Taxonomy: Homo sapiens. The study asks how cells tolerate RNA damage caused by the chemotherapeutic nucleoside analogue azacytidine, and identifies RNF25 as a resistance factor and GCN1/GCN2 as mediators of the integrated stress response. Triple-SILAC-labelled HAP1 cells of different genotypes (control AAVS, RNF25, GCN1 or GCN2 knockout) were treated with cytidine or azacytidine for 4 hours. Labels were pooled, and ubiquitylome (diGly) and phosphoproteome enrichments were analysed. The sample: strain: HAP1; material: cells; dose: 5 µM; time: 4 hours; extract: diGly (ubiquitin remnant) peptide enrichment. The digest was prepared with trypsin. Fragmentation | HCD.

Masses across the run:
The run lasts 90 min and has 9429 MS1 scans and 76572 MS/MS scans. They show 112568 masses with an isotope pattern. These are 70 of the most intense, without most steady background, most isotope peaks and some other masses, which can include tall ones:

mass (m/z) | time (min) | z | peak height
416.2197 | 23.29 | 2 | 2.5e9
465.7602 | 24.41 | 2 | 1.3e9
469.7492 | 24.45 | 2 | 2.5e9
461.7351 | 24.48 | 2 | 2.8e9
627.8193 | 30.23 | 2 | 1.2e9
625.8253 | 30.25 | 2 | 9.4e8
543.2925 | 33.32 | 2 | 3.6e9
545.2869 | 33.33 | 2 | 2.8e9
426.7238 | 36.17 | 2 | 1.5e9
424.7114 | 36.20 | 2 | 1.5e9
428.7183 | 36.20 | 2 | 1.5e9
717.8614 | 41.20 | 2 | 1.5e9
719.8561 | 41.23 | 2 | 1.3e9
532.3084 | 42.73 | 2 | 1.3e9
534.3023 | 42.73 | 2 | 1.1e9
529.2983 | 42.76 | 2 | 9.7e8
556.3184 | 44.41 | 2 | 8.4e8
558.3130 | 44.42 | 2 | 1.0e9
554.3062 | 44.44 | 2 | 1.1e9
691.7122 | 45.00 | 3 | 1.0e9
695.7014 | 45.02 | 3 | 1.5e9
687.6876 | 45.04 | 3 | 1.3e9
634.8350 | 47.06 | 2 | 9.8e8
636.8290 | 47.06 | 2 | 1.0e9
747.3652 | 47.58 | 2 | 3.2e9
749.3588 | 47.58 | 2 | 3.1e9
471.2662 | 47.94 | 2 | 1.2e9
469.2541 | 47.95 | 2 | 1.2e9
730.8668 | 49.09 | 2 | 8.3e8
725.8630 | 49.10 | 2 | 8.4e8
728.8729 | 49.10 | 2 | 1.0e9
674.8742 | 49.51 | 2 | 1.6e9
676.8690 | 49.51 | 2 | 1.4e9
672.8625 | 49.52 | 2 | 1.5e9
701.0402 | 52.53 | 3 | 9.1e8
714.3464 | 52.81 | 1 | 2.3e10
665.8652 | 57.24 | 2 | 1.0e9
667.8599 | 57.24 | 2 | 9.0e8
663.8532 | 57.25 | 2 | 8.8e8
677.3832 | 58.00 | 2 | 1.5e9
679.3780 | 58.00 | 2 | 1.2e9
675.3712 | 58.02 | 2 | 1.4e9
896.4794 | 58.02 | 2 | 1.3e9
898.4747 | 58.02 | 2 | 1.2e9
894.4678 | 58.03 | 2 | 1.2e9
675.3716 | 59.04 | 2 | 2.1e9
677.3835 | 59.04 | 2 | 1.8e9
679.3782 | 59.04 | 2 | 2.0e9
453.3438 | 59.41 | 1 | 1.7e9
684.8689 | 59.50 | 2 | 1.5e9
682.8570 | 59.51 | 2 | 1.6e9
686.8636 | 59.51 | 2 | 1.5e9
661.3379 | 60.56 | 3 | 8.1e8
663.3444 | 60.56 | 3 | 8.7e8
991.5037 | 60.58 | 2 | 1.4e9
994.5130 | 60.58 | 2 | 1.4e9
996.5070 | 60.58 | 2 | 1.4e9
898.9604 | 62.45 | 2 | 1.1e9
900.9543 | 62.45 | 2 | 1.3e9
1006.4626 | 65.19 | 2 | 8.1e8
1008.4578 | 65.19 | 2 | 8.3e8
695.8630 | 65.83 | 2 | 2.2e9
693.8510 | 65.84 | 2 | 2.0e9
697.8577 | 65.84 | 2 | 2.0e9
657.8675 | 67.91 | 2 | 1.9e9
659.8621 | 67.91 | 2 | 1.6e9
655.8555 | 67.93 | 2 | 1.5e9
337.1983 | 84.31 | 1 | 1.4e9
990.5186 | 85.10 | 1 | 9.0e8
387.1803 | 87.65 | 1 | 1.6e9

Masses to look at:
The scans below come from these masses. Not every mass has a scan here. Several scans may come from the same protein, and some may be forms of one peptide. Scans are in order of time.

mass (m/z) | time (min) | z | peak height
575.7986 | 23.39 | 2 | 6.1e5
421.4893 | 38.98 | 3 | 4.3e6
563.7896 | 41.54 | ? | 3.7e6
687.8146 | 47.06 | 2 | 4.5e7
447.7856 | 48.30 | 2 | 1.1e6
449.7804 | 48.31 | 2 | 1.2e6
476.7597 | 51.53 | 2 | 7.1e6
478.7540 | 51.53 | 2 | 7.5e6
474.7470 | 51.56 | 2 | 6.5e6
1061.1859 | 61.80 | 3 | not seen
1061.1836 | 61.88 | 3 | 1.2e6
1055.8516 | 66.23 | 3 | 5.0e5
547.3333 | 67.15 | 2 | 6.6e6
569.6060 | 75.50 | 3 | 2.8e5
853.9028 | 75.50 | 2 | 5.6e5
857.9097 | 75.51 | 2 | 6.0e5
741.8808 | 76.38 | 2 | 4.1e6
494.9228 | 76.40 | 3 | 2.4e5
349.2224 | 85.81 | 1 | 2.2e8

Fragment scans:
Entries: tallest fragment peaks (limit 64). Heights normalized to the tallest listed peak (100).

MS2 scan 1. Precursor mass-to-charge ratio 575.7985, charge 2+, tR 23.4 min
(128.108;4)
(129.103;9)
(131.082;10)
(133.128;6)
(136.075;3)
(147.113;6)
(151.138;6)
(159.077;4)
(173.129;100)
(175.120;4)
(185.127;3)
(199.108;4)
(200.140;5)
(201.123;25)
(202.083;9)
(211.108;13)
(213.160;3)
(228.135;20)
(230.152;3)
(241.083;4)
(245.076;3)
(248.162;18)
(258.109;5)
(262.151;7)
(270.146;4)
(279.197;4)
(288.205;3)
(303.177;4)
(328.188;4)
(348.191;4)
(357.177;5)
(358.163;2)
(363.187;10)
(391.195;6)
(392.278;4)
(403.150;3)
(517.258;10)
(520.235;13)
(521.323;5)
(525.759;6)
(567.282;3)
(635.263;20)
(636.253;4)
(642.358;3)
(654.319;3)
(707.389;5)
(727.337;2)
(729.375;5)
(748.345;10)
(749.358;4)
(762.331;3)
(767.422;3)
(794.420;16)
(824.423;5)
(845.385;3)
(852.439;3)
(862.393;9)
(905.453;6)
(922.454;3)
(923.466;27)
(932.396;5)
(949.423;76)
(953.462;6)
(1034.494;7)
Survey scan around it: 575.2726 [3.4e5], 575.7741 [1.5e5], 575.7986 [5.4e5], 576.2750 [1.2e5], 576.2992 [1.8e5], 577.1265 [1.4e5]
Peptide call: VQESADELQK(+4) [0.99]
Protein: ADP-ribosylation factor 5 (ARF5, P84085)
Peak labels:
m/z 923.466: y8
m/z 228.135: b2
m/z 794.420: y7
m/z 211.108: b2-17
m/z 517.258: y9-18^2+
m/z 1034.494: y9-17
m/z 905.453: y8-18
m/z 151.138: y1
m/z 133.128: y1-18
m/z 521.323: y4
m/z 707.389: y6
m/z 357.177: b3
m/z 200.140: a2
m/z 279.197: y2
m/z 392.278: y3
m/z 567.282: prec-17^2+
m/z 358.163: int. DEL

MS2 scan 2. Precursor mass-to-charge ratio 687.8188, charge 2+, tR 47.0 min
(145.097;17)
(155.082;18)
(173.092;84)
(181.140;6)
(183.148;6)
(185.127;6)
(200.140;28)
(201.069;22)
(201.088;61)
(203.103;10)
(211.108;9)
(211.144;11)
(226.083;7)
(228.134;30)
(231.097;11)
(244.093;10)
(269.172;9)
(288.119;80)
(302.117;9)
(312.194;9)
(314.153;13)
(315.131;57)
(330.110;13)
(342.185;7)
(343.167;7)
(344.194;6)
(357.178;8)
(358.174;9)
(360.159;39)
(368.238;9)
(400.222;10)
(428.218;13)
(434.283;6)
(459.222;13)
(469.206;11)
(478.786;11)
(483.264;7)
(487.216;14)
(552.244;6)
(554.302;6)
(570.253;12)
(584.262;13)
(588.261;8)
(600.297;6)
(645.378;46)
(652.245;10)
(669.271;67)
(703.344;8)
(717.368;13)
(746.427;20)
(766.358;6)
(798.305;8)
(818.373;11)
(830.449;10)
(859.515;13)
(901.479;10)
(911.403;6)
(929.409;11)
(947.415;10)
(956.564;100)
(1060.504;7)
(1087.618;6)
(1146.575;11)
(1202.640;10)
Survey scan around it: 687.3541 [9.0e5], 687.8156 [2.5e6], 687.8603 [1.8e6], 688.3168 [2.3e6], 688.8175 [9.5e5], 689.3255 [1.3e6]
Peptide call: AENLEDK[+114.0429]TC[+125.0477]I [0.90]
Protein: Glycoprotein integral membrane protein 1 (GINM1, Q9NU53)
Peak labels:
m/z 173.092: a2
m/z 201.088: b2
m/z 315.131: b3
m/z 360.159: y2
m/z 487.216: int. EDK[+114.0429]
m/z 428.218: b4
m/z 459.222: int. DK[+114.0429]T
m/z 818.373: y5
m/z 929.409: y6-18
m/z 469.206: int. EDK[+114.0429]-18
m/z 400.222: a4
m/z 947.415: y6
m/z 588.261: int. EDK[+114.0429]T
m/z 703.344: y4
m/z 357.178: int. ENL
m/z 1060.504: y7
m/z 600.297: int. LEDK[+114.0429]

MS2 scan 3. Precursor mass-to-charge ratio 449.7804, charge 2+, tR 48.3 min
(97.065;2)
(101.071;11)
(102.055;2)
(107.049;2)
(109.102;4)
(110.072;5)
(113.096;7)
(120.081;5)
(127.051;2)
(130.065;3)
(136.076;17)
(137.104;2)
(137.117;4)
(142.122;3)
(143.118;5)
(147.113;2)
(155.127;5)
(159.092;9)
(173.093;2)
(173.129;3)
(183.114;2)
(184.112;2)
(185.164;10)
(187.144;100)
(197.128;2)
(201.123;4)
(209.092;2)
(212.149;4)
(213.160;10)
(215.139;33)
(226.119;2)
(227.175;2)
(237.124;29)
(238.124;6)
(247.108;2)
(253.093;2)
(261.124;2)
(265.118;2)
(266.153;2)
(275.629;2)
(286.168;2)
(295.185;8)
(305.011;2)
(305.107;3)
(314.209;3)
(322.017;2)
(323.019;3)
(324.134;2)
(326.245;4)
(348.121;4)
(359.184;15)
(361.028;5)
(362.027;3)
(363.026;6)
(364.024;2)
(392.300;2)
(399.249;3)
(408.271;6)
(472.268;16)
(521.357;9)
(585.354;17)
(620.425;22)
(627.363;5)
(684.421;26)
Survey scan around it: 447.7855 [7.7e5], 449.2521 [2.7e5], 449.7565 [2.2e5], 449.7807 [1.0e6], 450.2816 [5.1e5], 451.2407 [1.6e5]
Peptide call: TLVLLM(ox)GK(+8) [0.99]
Protein: Profilin-1 (PFN1, P07737)
Peak labels:
m/z 187.144: a2
m/z 215.139: b2
m/z 684.421: y6
m/z 620.425: y6-64
m/z 585.354: y5
m/z 472.268: y4
m/z 359.184: y3
m/z 185.164: int. LV-28
m/z 213.160: int. LV
m/z 521.357: y5-64
m/z 295.185: y3-64
m/z 408.271: y4-64
m/z 155.127: y1
m/z 137.117: y1-18
m/z 326.245: int. LVL
m/z 212.149: y2
m/z 314.209: b3
m/z 197.128: b2-18
m/z 227.175: int. LL

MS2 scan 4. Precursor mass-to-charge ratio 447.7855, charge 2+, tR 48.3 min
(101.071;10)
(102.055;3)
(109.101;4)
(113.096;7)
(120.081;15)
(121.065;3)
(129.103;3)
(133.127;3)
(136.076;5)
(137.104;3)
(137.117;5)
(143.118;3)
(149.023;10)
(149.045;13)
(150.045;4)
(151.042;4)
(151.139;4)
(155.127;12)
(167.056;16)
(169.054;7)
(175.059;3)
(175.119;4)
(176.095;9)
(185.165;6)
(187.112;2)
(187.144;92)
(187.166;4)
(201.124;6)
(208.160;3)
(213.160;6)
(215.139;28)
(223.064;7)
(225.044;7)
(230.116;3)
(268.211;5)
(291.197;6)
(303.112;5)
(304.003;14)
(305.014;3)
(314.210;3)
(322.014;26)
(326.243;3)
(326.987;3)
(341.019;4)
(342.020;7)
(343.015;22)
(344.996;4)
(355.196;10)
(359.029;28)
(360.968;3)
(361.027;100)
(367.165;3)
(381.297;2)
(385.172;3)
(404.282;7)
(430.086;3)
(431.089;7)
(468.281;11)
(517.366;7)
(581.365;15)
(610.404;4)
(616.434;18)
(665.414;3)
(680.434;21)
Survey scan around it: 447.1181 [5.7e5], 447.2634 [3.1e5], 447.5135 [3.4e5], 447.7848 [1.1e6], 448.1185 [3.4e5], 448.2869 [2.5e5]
Relative to scan 3, the neutral mass is about 3.99 Da lighter. Recurring here: scan 3's b2 and b3. Shifted by that mass: scan 3's y1 to 151.139, y2 to 208.160, y3 to 355.196, y4 to 468.281, y5 to 581.365.
Peptide call: TLVLLM(ox)GK(+4) [0.99]
Protein: Profilin-1 (PFN1, P07737)
Peak labels:
m/z 187.144: a2
m/z 215.139: b2
m/z 680.434: y6
m/z 616.434: y6-64
m/z 581.365: y5
m/z 468.281: y4
m/z 355.196: y3
m/z 404.282: y4-64
m/z 517.366: y5-64
m/z 291.197: y3-64
m/z 151.139: y1
m/z 208.160: y2
m/z 326.243: int. LVL
m/z 133.127: y1-18
m/z 314.210: b3

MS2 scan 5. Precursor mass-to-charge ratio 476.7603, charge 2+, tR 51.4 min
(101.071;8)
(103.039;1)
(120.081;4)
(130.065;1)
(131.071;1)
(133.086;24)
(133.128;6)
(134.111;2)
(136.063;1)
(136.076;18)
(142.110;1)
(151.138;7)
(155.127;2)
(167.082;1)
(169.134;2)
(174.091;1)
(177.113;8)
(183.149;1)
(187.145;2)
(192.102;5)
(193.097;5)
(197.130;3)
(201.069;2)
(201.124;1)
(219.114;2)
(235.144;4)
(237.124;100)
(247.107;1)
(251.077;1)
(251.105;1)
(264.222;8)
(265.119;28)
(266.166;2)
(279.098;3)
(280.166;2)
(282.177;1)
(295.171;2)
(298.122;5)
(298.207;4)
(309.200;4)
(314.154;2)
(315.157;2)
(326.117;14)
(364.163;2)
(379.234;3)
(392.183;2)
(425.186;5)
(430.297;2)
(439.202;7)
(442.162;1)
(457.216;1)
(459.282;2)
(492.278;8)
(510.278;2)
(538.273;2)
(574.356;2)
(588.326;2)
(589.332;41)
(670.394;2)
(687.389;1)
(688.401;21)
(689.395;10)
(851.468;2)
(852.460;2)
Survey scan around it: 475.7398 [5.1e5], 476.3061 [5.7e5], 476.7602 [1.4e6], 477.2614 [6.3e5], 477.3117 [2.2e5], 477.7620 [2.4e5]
Peptide call: TYVPC[+125.0477]LK[+4.0251] [0.90]
Protein: Large ribosomal subunit protein uL24m (MRPL24, Q96A35)
Peak labels:
m/z 237.124: a2
m/z 589.332: y4
m/z 265.119: b2
m/z 688.401: y5
m/z 136.076: immonium Y
m/z 326.117: int. PC[+125.0477]
m/z 264.222: y2
m/z 492.278: y3
m/z 439.202: int. PC[+125.0477]L
m/z 151.138: y1
m/z 133.128: y1-18
m/z 298.122: int. PC[+125.0477]-28
m/z 425.186: int. VPC[+125.0477]
m/z 197.130: int. VP
m/z 169.134: int. VP-28
m/z 538.273: int. VPC[+125.0477]L
m/z 134.111: y1-17
m/z 851.468: y6
m/z 295.171: y4^2+
m/z 247.107: b2-18

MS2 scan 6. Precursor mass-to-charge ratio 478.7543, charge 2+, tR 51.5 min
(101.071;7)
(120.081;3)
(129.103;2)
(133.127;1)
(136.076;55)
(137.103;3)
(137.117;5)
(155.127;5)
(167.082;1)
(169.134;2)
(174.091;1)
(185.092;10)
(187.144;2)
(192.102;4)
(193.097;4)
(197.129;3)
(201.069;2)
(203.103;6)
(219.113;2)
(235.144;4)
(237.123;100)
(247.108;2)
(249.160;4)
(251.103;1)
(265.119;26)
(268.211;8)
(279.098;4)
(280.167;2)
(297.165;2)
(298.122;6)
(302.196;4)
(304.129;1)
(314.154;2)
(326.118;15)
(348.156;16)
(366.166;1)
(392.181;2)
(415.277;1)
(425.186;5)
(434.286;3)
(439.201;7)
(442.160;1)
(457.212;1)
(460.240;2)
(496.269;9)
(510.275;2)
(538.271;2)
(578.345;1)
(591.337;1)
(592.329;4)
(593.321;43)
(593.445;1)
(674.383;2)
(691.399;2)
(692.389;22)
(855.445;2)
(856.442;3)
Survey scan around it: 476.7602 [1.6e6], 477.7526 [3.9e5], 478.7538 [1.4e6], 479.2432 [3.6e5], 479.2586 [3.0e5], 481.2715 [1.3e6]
Relative to scan 5, this peptide measures about 3.99 Da heavier. The peaks in common include that scan's b2. Shifted by that mass, divided by the ion's charge: that scan's y1 to 155.127, y2 to 268.211, y3 to 496.269, y4 to 593.321, y4^2+ to 297.165.
Peptide call: TYVPC[+125.0477]LK[+8.0142] [0.90]
Protein: Large ribosomal subunit protein uL24m (MRPL24, Q96A35)
Peak labels:
m/z 237.123: a2
m/z 136.076: immonium Y
m/z 593.321: y4
m/z 265.119: b2
m/z 692.389: y5
m/z 326.118: int. PC[+125.0477]
m/z 496.269: y3
m/z 268.211: y2
m/z 439.201: int. PC[+125.0477]L
m/z 298.122: int. PC[+125.0477]-28
m/z 155.127: y1
m/z 425.186: int. VPC[+125.0477]
m/z 137.117: y1-18
m/z 197.129: int. VP
m/z 855.445: y6
m/z 169.134: int. VP-28
m/z 538.271: int. VPC[+125.0477]L
m/z 297.165: y4^2+
m/z 247.108: b2-18

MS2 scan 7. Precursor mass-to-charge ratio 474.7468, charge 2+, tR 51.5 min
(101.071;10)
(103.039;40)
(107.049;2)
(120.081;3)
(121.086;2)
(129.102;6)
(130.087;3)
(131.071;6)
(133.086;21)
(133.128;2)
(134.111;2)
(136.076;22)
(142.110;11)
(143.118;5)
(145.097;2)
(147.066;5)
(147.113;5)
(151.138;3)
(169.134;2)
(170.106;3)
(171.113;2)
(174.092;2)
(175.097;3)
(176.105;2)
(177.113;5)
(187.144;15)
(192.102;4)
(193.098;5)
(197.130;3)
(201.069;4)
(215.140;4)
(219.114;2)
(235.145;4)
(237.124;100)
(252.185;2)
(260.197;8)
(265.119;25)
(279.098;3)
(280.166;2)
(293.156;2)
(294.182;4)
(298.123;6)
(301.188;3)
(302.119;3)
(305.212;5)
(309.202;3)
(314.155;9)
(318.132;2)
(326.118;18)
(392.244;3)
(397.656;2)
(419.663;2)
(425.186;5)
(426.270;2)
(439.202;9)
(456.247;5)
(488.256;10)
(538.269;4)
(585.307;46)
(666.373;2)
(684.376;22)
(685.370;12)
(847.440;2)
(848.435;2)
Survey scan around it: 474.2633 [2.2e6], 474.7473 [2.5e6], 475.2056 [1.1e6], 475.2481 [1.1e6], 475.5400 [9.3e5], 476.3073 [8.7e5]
Compared with scan 5, this peptide measures about 4.03 Da lighter. The peaks in common include that scan's b2. Moved by the same mass, divided by the ion's charge: scan 5's y1 to 147.113, y2 to 260.197, y3 to 488.256, y4 to 585.307, y4^2+ to 293.156.
Peptide call: TYVPC[+125.0477]LK [0.90]
Protein: Large ribosomal subunit protein uL24m (MRPL24, Q96A35)
Peak labels:
m/z 237.124: a2
m/z 585.307: y4
m/z 265.119: b2
m/z 684.376: y5
m/z 136.076: immonium Y
m/z 326.118: int. PC[+125.0477]
m/z 488.256: y3
m/z 439.202: int. PC[+125.0477]L
m/z 260.197: y2
m/z 298.123: int. PC[+125.0477]-28
m/z 129.102: y1-18
m/z 147.113: y1
m/z 425.186: int. VPC[+125.0477]
m/z 538.269: int. VPC[+125.0477]L
m/z 197.130: int. VP
m/z 130.087: y1-17
m/z 169.134: int. VP-28
m/z 293.156: y4^2+
m/z 847.440: y6

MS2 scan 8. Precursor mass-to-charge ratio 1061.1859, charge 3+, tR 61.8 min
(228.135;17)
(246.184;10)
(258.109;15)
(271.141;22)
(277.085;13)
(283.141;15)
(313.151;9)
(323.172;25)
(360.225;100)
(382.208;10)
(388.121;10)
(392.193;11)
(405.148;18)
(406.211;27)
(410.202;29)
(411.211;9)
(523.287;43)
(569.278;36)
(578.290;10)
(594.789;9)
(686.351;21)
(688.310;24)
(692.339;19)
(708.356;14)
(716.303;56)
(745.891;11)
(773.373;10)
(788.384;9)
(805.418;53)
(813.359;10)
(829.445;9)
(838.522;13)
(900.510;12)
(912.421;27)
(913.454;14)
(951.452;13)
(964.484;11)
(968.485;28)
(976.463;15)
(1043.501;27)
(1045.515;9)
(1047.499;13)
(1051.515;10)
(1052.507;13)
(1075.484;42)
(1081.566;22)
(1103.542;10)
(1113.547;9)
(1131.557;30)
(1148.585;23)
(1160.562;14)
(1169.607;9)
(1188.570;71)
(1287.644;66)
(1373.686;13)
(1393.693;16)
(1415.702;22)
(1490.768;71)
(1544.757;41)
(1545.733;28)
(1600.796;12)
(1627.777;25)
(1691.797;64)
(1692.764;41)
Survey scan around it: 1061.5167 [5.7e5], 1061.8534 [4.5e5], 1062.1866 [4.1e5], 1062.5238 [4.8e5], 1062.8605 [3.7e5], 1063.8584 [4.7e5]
Peptide call: VSGDYGHPVYIVQEM(ox)PPQSPANIYYK(gg)V [0.99]
Protein: Ephrin-B1 (EFNB1, P98172) (or a close relative)
Peak labels:
m/z 360.225: y2
m/z 1188.570: b11
m/z 1490.768: y12
m/z 1287.644: b12
m/z 1691.797: b15
m/z 716.303: b7
m/z 523.287: y3
m/z 1075.484: b10
m/z 1544.757: b14
m/z 410.202: int. PPQS
m/z 912.421: b9
m/z 406.211: int. YK(gg)
m/z 323.172: int. PPQ
m/z 1627.777: b15-64
m/z 688.310: a7
m/z 1081.566: y8
m/z 1415.702: b13
m/z 686.351: y4
m/z 405.148: int. QEM(ox)
m/z 228.135: int. VQ
m/z 1393.693: y11
m/z 283.141: int. PAN
m/z 258.109: int. QE
m/z 708.356: b13^2+
m/z 277.085: int. EM(ox)
m/z 1047.499: a10
m/z 745.891: y12^2+
m/z 813.359: b8
m/z 1045.515: y17-17^2+
m/z 594.789: b11^2+
m/z 313.151: int. PQS

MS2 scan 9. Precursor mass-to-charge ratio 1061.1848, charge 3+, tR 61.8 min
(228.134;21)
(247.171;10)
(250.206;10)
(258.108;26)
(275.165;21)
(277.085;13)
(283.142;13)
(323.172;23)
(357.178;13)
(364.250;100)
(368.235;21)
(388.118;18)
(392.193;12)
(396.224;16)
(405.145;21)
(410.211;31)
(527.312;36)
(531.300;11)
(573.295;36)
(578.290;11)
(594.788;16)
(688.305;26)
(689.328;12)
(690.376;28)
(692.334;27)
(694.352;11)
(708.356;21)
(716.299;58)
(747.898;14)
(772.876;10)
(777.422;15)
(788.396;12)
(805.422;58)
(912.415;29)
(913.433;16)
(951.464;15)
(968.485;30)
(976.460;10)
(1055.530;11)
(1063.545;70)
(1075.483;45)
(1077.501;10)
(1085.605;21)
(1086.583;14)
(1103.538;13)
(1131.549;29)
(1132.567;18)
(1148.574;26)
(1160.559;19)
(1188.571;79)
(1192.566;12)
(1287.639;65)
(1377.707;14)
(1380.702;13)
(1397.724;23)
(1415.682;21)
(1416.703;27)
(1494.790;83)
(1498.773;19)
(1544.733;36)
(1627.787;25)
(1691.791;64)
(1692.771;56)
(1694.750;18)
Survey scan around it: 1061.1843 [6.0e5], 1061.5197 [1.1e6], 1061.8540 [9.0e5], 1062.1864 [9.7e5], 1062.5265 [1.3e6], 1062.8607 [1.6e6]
Same precursor as scan 8 and at about the same time. The peaks in common include that scan's b10, b11, b11^2+, b12, b13, b13^2+, b14 and b15.
Peptide call: VSGDYGHPVYIVQEM(ox)PPQSPANIYYK(gg)V [0.90]
Protein: Ephrin-B1 (EFNB1, P98172) (or a close relative)
Peak labels:
m/z 1188.571: b11
m/z 1287.639: b12
m/z 1691.791: b15
m/z 716.299: b7
m/z 1075.483: b10
m/z 1544.733: b14
m/z 912.415: b9
m/z 688.305: a7
m/z 1627.787: b15-64
m/z 323.172: int. PPQ
m/z 1415.682: b13
m/z 405.145: int. QEM(ox)
m/z 708.356: b13^2+
m/z 594.788: b11^2+
m/z 396.224: int. PANI
m/z 283.142: int. PAN
m/z 357.178: int. VQE
m/z 578.290: int. PPQSPA
m/z 772.876: b14^2+

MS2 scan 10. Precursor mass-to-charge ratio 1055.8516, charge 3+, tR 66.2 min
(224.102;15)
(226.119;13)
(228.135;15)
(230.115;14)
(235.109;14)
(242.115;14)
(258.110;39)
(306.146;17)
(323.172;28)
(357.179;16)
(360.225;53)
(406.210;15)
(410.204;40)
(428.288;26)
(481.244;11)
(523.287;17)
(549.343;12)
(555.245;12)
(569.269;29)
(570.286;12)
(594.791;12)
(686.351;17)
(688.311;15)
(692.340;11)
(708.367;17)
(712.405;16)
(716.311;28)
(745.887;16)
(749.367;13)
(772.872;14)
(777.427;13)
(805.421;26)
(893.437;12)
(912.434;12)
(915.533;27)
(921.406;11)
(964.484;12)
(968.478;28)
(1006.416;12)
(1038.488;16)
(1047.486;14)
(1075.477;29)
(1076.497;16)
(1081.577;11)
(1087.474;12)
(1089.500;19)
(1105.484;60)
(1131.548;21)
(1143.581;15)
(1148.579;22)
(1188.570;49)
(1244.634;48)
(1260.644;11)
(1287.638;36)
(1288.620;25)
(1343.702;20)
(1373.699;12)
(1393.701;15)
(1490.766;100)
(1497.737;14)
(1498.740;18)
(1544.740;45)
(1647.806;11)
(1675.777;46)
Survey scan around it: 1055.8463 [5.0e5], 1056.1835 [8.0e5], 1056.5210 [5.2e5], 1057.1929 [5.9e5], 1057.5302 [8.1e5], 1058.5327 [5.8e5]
Against scan 9, this peptide measures about 16.00 Da lighter. Recurring here: scan 9's b7, b9, b10, b11, b11^2+, b12, b14 and b14^2+. Shifted by that mass: scan 9's b15 to 1675.777.
Peptide call: VSGDYGHPVYIVQEMPPQSPANIYYK(gg)V [0.90]
Protein: Ephrin-B1 (EFNB1, P98172) (or a close relative)
Peak labels:
m/z 1490.766: y12
m/z 360.225: y2
m/z 1188.570: b11
m/z 1675.777: b15
m/z 1544.740: b14
m/z 410.204: int. PPQS
m/z 1287.638: b12
m/z 569.269: int. YYK(gg)
m/z 1075.477: b10
m/z 716.311: b7
m/z 323.172: int. PPQ
m/z 523.287: y3
m/z 686.351: y4
m/z 745.887: y12^2+
m/z 357.179: int. VQE
m/z 1393.701: y11
m/z 1047.486: a10
m/z 772.872: b14^2+
m/z 226.119: b3-18
m/z 912.434: b9
m/z 594.791: b11^2+
m/z 481.244: int. PQSPA
m/z 1081.577: y8

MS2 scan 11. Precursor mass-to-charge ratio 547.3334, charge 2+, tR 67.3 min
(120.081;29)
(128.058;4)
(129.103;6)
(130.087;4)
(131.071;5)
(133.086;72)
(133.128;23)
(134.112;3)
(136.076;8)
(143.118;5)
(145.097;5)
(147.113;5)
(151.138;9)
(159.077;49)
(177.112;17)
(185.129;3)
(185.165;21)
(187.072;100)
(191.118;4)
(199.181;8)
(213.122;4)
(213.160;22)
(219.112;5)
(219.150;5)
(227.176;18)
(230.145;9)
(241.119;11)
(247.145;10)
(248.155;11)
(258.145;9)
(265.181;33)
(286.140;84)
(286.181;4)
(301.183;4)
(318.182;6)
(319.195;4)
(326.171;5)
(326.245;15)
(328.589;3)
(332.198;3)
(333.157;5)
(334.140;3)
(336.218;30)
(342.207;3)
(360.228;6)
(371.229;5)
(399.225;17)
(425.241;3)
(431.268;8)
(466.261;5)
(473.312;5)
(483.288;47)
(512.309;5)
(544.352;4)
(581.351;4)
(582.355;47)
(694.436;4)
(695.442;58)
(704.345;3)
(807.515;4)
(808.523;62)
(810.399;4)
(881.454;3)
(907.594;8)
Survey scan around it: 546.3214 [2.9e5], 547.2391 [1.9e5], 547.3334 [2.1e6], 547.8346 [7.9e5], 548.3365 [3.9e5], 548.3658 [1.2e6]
Peptide call: DAVLLVFANK(+4) [0.99]
Protein: ADP-ribosylation factor 5 (ARF5, P84085) (or a close relative)
Peak labels:
m/z 187.072: b2
m/z 286.140: b3
m/z 808.523: y7
m/z 695.442: y6
m/z 159.077: a2
m/z 483.288: y4
m/z 582.355: y5
m/z 265.181: y2
m/z 336.218: y3
m/z 120.081: immonium F
m/z 133.128: y1-18
m/z 213.160: int. VL
m/z 185.165: int. VL-28
m/z 227.176: int. LL
m/z 399.225: b4
m/z 326.245: int. VLL
m/z 248.155: y2-17
m/z 247.145: int. VF
m/z 258.145: a3
m/z 151.138: y1
m/z 907.594: y8
m/z 199.181: int. LL-28
m/z 431.268: int. LVFA
m/z 360.228: int. LVF
m/z 318.182: int. VFA
m/z 219.150: int. VF-28
m/z 333.157: int. FAN
m/z 219.112: int. FA
m/z 371.229: a4
m/z 512.309: b5
m/z 473.312: int. LLVF
m/z 466.261: y4-17
m/z 191.118: int. FA-28
m/z 319.195: y3-17
m/z 134.112: y1-17

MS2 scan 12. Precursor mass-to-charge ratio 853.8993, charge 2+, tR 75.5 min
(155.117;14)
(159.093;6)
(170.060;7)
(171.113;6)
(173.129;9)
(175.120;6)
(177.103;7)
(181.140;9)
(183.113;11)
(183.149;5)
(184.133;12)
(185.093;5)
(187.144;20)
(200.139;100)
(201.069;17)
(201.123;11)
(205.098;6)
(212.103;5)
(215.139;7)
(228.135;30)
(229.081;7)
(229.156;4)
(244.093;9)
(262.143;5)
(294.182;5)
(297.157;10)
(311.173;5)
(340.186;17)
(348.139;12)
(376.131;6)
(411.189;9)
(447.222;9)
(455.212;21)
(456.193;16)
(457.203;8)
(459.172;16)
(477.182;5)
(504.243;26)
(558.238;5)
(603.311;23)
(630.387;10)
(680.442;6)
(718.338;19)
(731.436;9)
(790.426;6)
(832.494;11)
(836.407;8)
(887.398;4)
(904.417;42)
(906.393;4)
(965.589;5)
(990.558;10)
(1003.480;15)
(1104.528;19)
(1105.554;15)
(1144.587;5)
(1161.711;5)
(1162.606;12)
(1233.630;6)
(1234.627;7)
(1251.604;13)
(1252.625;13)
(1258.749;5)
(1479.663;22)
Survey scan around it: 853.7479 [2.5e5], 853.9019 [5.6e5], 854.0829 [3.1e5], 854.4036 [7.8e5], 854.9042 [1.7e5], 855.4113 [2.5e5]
Peptide call: NIC[+125.0477]FTVWDVGGQDK [0.90]
Protein: ADP-ribosylation factor 5 (ARF5, P84085)
Peak labels:
m/z 200.139: a2
m/z 904.417: y8
m/z 228.135: b2
m/z 504.243: y5
m/z 603.311: y6
m/z 1479.663: y12
m/z 1104.528: y10
m/z 718.338: y7
m/z 456.193: b3
m/z 459.172: int. C[+125.0477]FT-18
m/z 1003.480: y9
m/z 1251.604: y11
m/z 348.139: int. C[+125.0477]F-28
m/z 183.113: int. TV-18
m/z 201.123: int. TV
m/z 173.129: int. TV-28
m/z 447.222: y4
m/z 244.093: int. QD
m/z 159.093: immonium W
m/z 376.131: int. C[+125.0477]F
m/z 262.143: y2
m/z 477.182: int. C[+125.0477]FT
m/z 887.398: y8-17

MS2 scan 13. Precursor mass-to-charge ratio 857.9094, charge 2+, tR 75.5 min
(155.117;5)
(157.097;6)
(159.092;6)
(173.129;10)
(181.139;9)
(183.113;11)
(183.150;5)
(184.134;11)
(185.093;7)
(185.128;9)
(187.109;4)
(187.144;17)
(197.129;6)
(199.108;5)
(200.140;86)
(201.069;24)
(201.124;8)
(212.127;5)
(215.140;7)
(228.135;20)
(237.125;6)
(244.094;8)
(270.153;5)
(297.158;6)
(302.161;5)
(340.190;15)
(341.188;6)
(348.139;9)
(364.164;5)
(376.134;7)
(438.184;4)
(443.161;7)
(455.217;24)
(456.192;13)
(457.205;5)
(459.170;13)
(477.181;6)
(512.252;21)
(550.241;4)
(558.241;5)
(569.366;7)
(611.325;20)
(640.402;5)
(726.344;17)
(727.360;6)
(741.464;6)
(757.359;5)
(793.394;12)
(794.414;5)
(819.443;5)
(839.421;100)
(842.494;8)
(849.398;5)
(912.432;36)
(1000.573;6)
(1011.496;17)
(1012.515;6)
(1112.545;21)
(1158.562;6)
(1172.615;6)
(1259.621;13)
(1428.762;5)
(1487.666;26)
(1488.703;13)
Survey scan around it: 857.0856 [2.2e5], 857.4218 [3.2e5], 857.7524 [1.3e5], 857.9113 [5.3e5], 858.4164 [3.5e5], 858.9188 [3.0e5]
Against scan 12, the neutral mass is about 8.02 Da heavier. Recurring here: that scan's b2 and b3. Moved by the same mass: that scan's y5 to 512.252, y6 to 611.325, y7 to 726.344, y8 to 912.432, y9 to 1011.496.
Peptide call: NIC[+125.0477]FTVWDVGGQDK[+8.0142] [0.90]
Protein: ADP-ribosylation factor 5 (ARF5, P84085)
Peak labels:
m/z 200.140: a2
m/z 912.432: y8
m/z 1487.666: y12
m/z 512.252: y5
m/z 1112.545: y10
m/z 611.325: y6
m/z 228.135: b2
m/z 726.344: y7
m/z 1011.496: y9
m/z 456.192: b3
m/z 1259.621: y11
m/z 459.170: int. C[+125.0477]FT-18
m/z 159.092: immonium W
m/z 477.181: int. C[+125.0477]FT
m/z 270.153: y2
m/z 849.398: prec-17^2+
m/z 438.184: b3-18

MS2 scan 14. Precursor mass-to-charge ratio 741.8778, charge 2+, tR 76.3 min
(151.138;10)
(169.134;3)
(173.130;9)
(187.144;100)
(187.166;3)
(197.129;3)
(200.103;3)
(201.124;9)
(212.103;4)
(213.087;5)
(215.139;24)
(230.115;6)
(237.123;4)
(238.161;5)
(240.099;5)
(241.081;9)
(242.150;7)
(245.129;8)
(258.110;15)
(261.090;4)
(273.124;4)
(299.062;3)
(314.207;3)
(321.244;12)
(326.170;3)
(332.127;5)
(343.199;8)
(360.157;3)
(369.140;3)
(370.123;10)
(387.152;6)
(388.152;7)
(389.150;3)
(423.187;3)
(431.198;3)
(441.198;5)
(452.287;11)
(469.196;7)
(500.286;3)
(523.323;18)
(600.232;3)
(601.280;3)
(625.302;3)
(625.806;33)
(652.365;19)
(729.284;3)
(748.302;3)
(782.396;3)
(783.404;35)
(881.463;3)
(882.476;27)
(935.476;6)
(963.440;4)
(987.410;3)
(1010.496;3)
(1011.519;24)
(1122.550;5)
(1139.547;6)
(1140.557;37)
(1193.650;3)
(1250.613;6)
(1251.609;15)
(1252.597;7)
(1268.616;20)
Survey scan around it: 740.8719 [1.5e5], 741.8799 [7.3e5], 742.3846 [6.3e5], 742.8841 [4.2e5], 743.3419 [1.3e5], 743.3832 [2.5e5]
Peptide call: TLQEEVMEAMGIK(+4) [0.99]
Protein: Large ribosomal subunit protein uL24m (MRPL24, Q96A35)
Peak labels:
m/z 187.144: a2
m/z 1140.557: y10
m/z 783.404: y7
m/z 625.806: y11-18^2+
m/z 882.476: y8
m/z 1011.519: y9
m/z 215.139: b2
m/z 1268.616: y11
m/z 652.365: y6
m/z 523.323: y5
m/z 258.110: int. QE
m/z 321.244: y3
m/z 452.287: y4
m/z 151.138: y1
m/z 343.199: b3
m/z 242.150: int. LQ
m/z 230.115: int. QE-28
m/z 1250.613: y11-18
m/z 387.152: int. QEE
m/z 1122.550: y10-18
m/z 240.099: int. QE-18
m/z 332.127: int. MEA
m/z 261.090: int. ME
m/z 360.157: int. EVM
m/z 389.150: int. EAMG
m/z 197.129: b2-18
m/z 431.198: int. VMEA
m/z 369.140: int. QEE-18
m/z 326.170: b3-17
m/z 601.280: b5

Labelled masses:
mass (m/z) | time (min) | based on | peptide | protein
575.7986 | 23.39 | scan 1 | VQESADELQK(+4) | ARF5
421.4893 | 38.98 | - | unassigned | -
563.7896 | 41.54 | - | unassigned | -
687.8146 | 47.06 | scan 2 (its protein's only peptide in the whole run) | AENLEDK[+114.0429]TC[+125.0477]I | GINM1 (rests on one peptide)
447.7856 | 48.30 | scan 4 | TLVLLM(ox)GK(+4) | PFN1
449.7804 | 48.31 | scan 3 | TLVLLM(ox)GK(+8) | PFN1
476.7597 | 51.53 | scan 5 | TYVPC[+125.0477]LK[+4.0251] | MRPL24
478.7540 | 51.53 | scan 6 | TYVPC[+125.0477]LK[+8.0142] | MRPL24
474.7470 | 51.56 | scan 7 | TYVPC[+125.0477]LK | MRPL24
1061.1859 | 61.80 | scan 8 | VSGDYGHPVYIVQEM(ox)PPQSPANIYYK(gg)V | EFNB1 (or a close relative)
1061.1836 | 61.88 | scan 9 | VSGDYGHPVYIVQEM(ox)PPQSPANIYYK(gg)V | EFNB1 (or a close relative)
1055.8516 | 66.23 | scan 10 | VSGDYGHPVYIVQEMPPQSPANIYYK(gg)V | EFNB1 (or a close relative)
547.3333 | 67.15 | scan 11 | DAVLLVFANK(+4) | ARF5 (or a close relative)
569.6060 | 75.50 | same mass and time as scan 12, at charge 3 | NIC[+125.0477]FTVWDVGGQDK | ARF5
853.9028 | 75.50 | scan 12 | NIC[+125.0477]FTVWDVGGQDK | ARF5
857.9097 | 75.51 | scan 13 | NIC[+125.0477]FTVWDVGGQDK[+8.0142] | ARF5
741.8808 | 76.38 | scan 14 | TLQEEVMEAMGIK(+4) | MRPL24
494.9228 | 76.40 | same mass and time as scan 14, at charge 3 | TLQEEVMEAMGIK(+4) | MRPL24
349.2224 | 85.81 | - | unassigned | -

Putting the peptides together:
- Scans 1, 11, 12 and 13: 3 peptides of ADP-ribosylation factor 5 (ARF5, P84085). These scans cover residues 60-73, 100-109 and 118-127 of its 180 residues. 1 of the peptides could also come from a close relative.
- Scans 5, 6, 7 and 14: 2 peptides of Large ribosomal subunit protein uL24m (MRPL24, Q96A35). These scans cover residues 186-205 of its 216 residues.